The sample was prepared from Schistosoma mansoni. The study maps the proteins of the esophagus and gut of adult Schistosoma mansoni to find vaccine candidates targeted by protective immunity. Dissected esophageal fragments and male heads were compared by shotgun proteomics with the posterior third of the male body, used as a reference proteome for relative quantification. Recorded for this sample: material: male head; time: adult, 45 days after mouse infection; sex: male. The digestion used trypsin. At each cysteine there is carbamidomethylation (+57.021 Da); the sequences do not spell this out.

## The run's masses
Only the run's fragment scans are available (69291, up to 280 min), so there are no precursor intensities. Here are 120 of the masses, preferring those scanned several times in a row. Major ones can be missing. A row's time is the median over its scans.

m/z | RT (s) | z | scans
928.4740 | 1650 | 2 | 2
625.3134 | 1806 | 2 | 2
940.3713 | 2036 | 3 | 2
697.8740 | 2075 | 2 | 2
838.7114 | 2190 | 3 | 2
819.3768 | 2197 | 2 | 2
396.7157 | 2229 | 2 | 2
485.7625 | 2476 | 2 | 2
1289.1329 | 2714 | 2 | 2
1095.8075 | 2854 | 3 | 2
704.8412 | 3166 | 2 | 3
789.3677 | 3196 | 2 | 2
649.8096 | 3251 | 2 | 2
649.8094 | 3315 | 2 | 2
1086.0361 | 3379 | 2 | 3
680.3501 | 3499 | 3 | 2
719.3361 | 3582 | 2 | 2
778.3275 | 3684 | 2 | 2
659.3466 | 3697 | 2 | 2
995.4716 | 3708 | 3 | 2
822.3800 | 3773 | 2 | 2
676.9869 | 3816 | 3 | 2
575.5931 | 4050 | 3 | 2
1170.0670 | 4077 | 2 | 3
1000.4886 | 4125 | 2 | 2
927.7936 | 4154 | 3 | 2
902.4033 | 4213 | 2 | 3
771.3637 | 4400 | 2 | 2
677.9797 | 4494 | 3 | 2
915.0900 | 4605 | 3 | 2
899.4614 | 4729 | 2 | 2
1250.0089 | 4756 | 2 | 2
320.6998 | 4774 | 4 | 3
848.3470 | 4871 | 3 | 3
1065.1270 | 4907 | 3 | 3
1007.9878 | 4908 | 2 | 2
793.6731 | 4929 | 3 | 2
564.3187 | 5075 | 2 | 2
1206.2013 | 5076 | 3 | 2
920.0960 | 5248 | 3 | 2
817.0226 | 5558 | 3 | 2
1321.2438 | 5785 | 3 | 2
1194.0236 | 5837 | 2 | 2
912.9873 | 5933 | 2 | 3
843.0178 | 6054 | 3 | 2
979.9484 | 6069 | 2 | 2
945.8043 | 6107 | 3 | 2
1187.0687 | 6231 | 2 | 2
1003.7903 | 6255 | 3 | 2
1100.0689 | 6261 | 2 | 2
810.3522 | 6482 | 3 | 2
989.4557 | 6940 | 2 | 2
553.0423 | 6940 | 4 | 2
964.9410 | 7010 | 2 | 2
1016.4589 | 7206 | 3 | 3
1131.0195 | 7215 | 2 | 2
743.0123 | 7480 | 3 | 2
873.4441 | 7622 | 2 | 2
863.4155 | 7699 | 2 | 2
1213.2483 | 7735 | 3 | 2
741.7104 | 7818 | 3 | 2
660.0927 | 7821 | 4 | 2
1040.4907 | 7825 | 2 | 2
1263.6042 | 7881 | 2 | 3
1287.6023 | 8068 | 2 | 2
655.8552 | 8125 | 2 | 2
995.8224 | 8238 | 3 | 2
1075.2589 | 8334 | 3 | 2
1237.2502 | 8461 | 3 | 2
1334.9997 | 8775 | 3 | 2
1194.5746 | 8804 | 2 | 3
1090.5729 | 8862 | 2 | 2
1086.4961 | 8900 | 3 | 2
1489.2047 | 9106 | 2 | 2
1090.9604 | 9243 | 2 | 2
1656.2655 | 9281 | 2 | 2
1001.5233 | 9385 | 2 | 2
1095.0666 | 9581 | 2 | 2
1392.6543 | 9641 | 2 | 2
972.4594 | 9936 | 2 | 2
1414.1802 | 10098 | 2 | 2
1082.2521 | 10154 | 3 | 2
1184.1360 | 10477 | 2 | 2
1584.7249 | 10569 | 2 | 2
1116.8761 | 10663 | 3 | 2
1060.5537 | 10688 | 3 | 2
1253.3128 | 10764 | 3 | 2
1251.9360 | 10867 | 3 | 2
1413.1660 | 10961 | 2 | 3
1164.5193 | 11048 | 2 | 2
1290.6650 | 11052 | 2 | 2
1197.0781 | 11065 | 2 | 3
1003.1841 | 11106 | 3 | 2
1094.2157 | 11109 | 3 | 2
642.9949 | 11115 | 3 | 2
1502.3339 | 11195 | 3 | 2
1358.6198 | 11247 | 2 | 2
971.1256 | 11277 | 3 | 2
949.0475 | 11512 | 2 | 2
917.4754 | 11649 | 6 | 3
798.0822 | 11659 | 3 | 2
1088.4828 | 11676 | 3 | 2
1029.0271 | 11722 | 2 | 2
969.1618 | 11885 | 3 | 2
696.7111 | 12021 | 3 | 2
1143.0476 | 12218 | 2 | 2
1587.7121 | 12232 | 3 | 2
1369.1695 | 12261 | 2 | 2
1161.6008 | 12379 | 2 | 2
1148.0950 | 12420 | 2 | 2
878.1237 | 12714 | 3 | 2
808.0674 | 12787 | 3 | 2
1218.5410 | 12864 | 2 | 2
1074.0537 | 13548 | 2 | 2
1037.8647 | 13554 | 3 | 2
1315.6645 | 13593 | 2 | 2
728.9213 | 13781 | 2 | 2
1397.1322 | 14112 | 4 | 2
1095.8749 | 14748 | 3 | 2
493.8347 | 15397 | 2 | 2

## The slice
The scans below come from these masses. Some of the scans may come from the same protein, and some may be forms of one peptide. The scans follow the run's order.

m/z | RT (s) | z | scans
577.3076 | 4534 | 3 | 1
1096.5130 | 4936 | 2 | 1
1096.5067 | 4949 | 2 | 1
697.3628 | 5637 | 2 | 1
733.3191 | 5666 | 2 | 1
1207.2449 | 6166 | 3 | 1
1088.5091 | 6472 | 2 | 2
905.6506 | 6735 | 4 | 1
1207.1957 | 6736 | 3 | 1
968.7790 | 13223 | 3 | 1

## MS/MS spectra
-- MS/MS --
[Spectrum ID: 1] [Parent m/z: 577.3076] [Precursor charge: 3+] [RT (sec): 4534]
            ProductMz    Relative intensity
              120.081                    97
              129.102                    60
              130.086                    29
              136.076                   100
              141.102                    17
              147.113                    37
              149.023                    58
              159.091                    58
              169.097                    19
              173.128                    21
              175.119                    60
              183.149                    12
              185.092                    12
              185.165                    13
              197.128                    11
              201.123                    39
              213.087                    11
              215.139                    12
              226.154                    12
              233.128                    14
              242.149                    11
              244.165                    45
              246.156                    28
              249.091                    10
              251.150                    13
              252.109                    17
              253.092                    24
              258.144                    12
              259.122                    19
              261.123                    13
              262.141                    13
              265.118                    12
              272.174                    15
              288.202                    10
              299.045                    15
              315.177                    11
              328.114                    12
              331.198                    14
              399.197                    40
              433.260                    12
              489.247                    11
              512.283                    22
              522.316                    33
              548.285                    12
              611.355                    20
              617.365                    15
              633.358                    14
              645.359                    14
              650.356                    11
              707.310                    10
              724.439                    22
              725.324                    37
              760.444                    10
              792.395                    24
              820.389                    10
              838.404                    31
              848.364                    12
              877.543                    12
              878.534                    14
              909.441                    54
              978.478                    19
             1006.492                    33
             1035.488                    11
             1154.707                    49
Interpretation: HNKPDDLWIVIHDK (prob. 99%)
Assignments: y(1)-H2O (129.102), y(1)-NH3 (130.086), y(1) (147.113), imm(W) (159.091), b(2) (252.109), y(2) (262.141), int PDD (328.114), y(3) (399.197), y(4) (512.283), y(5) (611.355), b(6) (707.310), y(6) (724.439), b(13)++ (792.395), b(7) (820.389), a(8) (978.478), b(8) (1006.492)

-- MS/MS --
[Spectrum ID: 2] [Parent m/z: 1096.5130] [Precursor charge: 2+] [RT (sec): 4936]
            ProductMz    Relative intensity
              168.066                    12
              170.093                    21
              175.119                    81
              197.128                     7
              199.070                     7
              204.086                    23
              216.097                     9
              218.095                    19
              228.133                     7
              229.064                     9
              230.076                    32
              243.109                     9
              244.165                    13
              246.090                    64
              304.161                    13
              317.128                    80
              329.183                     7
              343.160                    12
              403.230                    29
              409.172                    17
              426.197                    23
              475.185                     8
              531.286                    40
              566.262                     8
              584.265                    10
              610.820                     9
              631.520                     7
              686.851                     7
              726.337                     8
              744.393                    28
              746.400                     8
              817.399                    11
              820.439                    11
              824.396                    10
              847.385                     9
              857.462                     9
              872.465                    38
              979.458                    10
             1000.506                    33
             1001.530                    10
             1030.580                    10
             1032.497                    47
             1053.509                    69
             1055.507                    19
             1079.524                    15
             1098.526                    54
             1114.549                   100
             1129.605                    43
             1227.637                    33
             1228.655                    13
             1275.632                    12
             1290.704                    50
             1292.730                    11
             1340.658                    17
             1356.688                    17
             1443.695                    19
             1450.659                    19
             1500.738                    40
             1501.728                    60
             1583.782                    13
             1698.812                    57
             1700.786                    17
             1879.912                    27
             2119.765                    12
Interpretation: NMAIDM[+15.9949]GSEINQQNVQVER (prob. 90%)
Assignments: y(1) (175.119), a(2) (218.095), int IN (228.133), b(2)-NH3 (229.064), int NQ (243.109), b(2) (246.090), y(2) (304.161), b(3) (317.128), y(3) (403.230), y(4) (531.286), y(6) (744.393), y(14)++ (824.396), y(7) (872.465), y(8) (1000.506), y(9) (1114.549), y(10) (1227.637), y(11) (1356.688), y(12) (1443.695), y(13) (1500.738), y(13) iso1 (1501.728), y(14)-CH4SO (1583.782)

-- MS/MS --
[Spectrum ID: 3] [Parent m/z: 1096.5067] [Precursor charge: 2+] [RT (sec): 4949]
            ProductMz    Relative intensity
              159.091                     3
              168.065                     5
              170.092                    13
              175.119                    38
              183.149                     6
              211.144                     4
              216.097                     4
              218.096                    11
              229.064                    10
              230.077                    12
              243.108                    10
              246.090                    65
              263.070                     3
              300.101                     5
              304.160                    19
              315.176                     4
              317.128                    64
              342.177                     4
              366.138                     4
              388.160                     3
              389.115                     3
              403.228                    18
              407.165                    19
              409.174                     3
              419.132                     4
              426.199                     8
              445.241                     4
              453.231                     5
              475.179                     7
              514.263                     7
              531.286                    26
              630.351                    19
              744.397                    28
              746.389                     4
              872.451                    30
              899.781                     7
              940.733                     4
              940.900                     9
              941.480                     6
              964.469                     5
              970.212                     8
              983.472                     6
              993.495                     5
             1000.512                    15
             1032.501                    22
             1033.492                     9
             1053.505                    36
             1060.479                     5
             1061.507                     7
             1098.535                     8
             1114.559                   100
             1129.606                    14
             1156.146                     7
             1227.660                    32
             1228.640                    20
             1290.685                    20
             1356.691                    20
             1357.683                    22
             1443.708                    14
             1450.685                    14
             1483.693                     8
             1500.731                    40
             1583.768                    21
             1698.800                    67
Same precursor as scan 2 and at about the same time. The peaks in common include that scan's y(4), y(6), y(7), y(8), y(9), y(11), y(12) and y(13).
Interpretation: NMAIDM[+15.9949]GSEINQQNVQVER (prob. 99%)
Assignments: y(1) (175.119), a(2) (218.096), b(2)-NH3 (229.064), int NQ (243.108), b(2) (246.090), int DM[+15.9949] (263.070), b(3)-NH3 (300.101), y(2) (304.160), b(3) (317.128), int QNV (342.177), y(3) (403.228), y(4)-NH3 (514.263), y(4) (531.286), y(5) (630.351), y(6) (744.397), y(7) (872.451), y(8)-NH3 (983.472), y(8) (1000.512), y(9) (1114.559), y(11) (1356.691), y(11) iso1 (1357.683), y(12) (1443.708), y(13)-NH3 (1483.693), y(13) (1500.731), y(14)-CH4SO (1583.768), y(15)-CH4SO (1698.800)

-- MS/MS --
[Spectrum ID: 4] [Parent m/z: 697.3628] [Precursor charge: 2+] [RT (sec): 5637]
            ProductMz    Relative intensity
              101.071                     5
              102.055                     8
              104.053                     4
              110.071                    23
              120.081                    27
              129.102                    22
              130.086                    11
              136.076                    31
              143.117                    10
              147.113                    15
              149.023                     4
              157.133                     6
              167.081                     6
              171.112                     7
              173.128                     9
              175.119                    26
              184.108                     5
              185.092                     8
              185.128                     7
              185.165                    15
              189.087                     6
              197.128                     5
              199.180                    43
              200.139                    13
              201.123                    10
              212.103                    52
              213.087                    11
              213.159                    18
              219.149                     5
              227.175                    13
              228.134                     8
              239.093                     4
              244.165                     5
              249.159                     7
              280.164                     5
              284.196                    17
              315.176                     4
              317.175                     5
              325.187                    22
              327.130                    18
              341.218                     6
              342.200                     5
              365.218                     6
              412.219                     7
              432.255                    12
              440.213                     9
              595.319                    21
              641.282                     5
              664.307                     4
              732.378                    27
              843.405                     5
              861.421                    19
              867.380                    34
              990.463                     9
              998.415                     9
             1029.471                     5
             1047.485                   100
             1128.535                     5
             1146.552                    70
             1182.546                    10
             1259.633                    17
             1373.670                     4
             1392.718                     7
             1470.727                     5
Interpretation: TVLM[+15.9949]LADQM[+15.9949]LAR (prob. 60%) / anything else (prob. 40%)
Assignments: imm(Q) (101.071), imm(M) (104.053), a(2) (173.128), y(1) (175.119), b(2) (201.123)

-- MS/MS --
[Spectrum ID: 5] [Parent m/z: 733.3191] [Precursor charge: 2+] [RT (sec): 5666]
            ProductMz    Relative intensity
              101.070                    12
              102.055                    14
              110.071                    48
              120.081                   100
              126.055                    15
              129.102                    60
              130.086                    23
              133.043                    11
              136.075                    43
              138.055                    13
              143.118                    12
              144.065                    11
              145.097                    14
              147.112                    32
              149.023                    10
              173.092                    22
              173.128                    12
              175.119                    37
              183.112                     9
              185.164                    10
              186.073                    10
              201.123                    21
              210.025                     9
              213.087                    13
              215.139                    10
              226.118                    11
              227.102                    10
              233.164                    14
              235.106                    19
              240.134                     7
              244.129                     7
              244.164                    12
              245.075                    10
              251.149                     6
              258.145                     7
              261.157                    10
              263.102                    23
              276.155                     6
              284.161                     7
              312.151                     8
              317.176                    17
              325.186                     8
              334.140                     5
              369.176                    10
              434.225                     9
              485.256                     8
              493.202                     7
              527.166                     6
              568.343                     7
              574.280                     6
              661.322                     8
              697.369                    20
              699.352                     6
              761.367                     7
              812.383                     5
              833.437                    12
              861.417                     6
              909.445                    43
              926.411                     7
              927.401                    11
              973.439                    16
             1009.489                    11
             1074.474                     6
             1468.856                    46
Interpretation: FDETPDYM[+15.9949]YLR (prob. 99%)
Assignments: imm(E) (102.055), imm(F) (120.081), imm(Y) (136.075), y(1) (175.119), a(2) (235.106), b(2) (263.102), b(4) (493.202), y(5)-CH4SO (697.369), y(5) (761.367), y(7)-CH4SO (909.445), y(7) (973.439), y(8) (1074.474)

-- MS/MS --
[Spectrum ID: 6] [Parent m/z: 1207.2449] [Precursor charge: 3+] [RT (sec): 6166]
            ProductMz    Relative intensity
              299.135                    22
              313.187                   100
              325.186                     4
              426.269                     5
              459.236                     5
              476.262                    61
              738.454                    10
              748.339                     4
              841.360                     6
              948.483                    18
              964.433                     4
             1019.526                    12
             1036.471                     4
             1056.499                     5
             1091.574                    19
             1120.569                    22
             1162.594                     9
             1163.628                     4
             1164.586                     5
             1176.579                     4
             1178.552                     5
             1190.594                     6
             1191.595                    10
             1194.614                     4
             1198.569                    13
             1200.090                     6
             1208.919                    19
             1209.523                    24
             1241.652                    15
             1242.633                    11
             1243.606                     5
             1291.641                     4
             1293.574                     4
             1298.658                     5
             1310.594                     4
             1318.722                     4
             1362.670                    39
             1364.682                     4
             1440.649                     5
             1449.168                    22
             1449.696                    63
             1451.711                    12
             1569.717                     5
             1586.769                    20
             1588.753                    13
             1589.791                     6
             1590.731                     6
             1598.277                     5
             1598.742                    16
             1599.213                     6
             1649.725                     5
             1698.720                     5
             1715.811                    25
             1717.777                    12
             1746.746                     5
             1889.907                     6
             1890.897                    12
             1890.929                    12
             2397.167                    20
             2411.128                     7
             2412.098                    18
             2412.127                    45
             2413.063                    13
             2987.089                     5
Interpretation: IQALPNSPGTSAAPEGEANVEHSGNATAGSTQVPFGR (prob. 90%)
Assignments: int PNS (299.135), b(3) (313.187), int LPN (325.186), b(4) (426.269), y(4)-NH3 (459.236), y(4) (476.262), y(9) (948.483), y(10) (1019.526), y(21)-NH3++ (1056.499), y(11) (1120.569), b(13)-H2O (1190.594), y(12) (1191.595), y(14) (1362.670), y(15) (1449.696), y(16)-NH3 (1569.717), y(16) (1586.769), y(33)-H2O++ (1588.753), y(17) (1715.811), b(25)-H2O (2411.128), b(25)-NH3 (2412.098), y(24) (2412.127)

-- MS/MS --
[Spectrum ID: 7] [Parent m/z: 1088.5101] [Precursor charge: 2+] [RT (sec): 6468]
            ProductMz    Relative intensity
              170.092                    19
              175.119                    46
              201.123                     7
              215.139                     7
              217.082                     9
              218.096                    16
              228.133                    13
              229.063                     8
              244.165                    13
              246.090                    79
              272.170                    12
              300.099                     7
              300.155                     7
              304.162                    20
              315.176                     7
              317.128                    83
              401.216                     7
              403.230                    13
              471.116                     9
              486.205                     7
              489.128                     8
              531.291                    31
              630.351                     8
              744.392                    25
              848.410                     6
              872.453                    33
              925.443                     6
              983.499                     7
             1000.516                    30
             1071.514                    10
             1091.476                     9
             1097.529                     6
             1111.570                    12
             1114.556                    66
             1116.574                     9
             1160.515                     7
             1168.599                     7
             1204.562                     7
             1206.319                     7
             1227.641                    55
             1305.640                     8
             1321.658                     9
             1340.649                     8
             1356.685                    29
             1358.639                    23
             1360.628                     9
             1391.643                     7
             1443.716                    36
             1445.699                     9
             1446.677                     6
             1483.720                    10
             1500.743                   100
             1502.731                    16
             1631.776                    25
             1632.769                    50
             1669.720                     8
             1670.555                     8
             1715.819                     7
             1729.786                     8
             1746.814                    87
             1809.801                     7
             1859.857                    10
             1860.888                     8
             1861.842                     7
Relative to scan 3, the neutral mass is about 15.99 Da lighter. The peaks in common include that scan's y(5), y(6), y(7), y(8), y(9), y(11), y(12) and y(13).
Interpretation: NMAIDMGSEINQQNVQVER (prob. 99%)
Assignments: y(1) (175.119), int SE (217.082), a(2) (218.096), int IN (228.133), b(2)-NH3 (229.063), b(2) (246.090), b(3)-NH3 (300.099), int AID (300.155), y(2) (304.162), b(3) (317.128), y(3) (403.230), y(4) (531.291), y(5) (630.351), y(6) (744.392), y(7) (872.453), y(8)-NH3 (983.499), y(8) (1000.516), y(9)-NH3 (1097.529), y(9) (1114.556), y(10) (1227.641), y(11) (1356.685), y(12) (1443.716), y(13)-NH3 (1483.720), y(13) (1500.743), y(14) (1631.776), y(15)-NH3 (1729.786), y(15) (1746.814)

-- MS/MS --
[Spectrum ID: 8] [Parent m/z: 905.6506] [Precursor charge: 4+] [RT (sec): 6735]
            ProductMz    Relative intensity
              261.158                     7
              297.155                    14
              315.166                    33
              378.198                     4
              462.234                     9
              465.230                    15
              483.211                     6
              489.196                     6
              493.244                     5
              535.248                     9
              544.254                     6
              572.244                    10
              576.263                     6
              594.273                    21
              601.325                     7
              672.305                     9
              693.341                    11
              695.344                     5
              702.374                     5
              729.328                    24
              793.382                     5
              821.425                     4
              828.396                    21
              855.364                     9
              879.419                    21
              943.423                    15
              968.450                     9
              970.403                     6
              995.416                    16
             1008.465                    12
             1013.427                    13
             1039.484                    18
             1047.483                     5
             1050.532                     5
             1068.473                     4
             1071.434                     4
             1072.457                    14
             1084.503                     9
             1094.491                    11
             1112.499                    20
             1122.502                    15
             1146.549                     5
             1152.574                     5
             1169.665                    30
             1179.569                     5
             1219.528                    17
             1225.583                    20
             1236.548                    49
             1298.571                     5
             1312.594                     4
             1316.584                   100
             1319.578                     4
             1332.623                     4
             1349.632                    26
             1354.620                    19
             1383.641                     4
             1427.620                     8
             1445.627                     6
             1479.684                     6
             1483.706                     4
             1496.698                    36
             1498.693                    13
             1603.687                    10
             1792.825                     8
Interpretation: FASEHPGGETVLEQQAGDYGTEPFEDVGHSSDAR (prob. 90%)
Assignments: int PFED (489.196), y(5) (535.248), a(5) (544.254), b(5) (572.244), y(6) (672.305), y(7) (729.328), y(8) (828.396), y(9) (943.423), b(10)-H2O (995.416), b(10) (1013.427), y(10) (1072.457), a(11) (1084.503), b(11)-H2O (1094.491), b(11) (1112.499), y(11) (1219.528), b(12) (1225.583), y(12)-H2O (1298.571), y(12) (1316.584), b(13) (1354.620), y(13)-H2O (1427.620), y(13) (1445.627), y(15) (1603.687)

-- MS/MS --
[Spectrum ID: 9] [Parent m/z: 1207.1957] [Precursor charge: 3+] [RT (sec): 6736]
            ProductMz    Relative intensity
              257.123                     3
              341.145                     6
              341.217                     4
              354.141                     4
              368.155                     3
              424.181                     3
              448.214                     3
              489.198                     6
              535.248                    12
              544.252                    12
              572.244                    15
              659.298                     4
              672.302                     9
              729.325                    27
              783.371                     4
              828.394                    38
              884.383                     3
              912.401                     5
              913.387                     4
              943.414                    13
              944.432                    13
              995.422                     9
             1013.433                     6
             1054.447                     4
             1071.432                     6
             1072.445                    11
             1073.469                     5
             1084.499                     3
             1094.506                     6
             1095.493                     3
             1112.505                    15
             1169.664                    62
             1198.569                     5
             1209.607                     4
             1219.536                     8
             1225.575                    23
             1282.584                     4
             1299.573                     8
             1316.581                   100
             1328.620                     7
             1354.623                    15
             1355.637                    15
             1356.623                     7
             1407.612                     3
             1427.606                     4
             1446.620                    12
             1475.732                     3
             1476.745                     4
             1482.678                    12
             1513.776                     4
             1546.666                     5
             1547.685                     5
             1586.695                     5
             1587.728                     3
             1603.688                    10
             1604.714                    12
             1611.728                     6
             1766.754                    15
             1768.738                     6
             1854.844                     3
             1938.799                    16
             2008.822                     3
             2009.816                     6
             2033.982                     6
Same neutral mass as scan 8, in a different charge state and at about the same time. Recurring here: scan 8's y(6), y(7), y(8), y(9), y(10), y(11), y(12) and y(15).
Interpretation: FASEHPGGETVLEQQAGDYGTEPFEDVGHSSDAR (prob. 98%)
Assignments: int QQ (257.123), int PGGE (341.145), int SEH (354.141), y(4) (448.214), int PFED (489.198), y(5) (535.248), a(5) (544.252), b(5) (572.244), y(6) (672.302), y(7) (729.325), y(8) (828.394), y(9) (943.414), b(10)-H2O (995.422), b(10) (1013.433), y(10)-H2O (1054.447), y(10) (1072.445), a(11) (1084.499), b(11) (1112.505), y(11) (1219.536), b(12) (1225.575), y(12)-NH3 (1299.573), y(12) (1316.581), b(13) (1354.623), b(13) iso1 (1355.637), y(13)-H2O (1427.606), b(14) (1482.678), y(14) (1546.666), b(30)++ (1586.695), y(15) (1603.688), y(16) (1766.754), y(18) (1938.799), y(19) (2009.816)

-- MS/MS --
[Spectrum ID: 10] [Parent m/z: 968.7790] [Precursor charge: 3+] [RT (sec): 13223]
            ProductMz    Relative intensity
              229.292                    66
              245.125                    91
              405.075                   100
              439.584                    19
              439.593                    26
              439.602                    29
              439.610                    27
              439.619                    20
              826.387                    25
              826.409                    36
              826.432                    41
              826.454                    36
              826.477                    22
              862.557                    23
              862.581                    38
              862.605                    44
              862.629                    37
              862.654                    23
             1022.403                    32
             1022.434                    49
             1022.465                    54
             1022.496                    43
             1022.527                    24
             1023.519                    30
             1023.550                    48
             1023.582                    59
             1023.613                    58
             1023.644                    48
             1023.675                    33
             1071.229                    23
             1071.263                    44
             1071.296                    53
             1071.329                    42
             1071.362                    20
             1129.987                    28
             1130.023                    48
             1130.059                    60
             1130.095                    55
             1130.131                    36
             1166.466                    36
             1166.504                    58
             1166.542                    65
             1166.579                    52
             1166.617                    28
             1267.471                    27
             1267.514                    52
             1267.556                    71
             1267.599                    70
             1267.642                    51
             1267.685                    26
Interpretation: unknown

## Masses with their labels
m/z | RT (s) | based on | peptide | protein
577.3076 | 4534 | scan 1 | HNKPDDLWIVIHDK | Large ribosomal subunit protein mL37 (A0A5K4F7G6)
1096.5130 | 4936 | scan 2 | NMAIDM[+15.9949]GSEINQQNVQVER | Synaptosomal-associated protein (G4V9U7)
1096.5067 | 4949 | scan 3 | NMAIDM[+15.9949]GSEINQQNVQVER | Synaptosomal-associated protein (G4V9U7)
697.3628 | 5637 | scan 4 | TVLM[+15.9949]LADQM[+15.9949]LAR (uncertain) | non-specific serine/threonine protein kinase (A0A3Q0KH75), if the peptide is right
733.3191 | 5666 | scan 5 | FDETPDYM[+15.9949]YLR | non-specific serine/threonine protein kinase (A0A3Q0KH75)
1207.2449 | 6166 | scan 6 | IQALPNSPGTSAAPEGEANVEHSGNATAGSTQVPFGR | non-specific serine/threonine protein kinase (A0A3Q0KH75)
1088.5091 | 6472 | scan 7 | NMAIDMGSEINQQNVQVER | Synaptosomal-associated protein (G4V9U7)
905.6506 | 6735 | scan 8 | FASEHPGGETVLEQQAGDYGTEPFEDVGHSSDAR | Large ribosomal subunit protein mL37 (A0A5K4F7G6)
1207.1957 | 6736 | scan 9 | FASEHPGGETVLEQQAGDYGTEPFEDVGHSSDAR | Large ribosomal subunit protein mL37 (A0A5K4F7G6)
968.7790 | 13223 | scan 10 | no label | -

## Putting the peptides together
- Scans 1, 8 and 9: 2 peptides of Large ribosomal subunit protein mL37 (A0A5K4F7G6). These scans cover residues 16-29 and 36-69 of its 629 residues.
- Scans 5 and 6: 2 peptides of non-specific serine/threonine protein kinase (A0A3Q0KH75). These scans cover residues 269-279 and 322-358 of its 360 residues. Scan 4 may belong here too.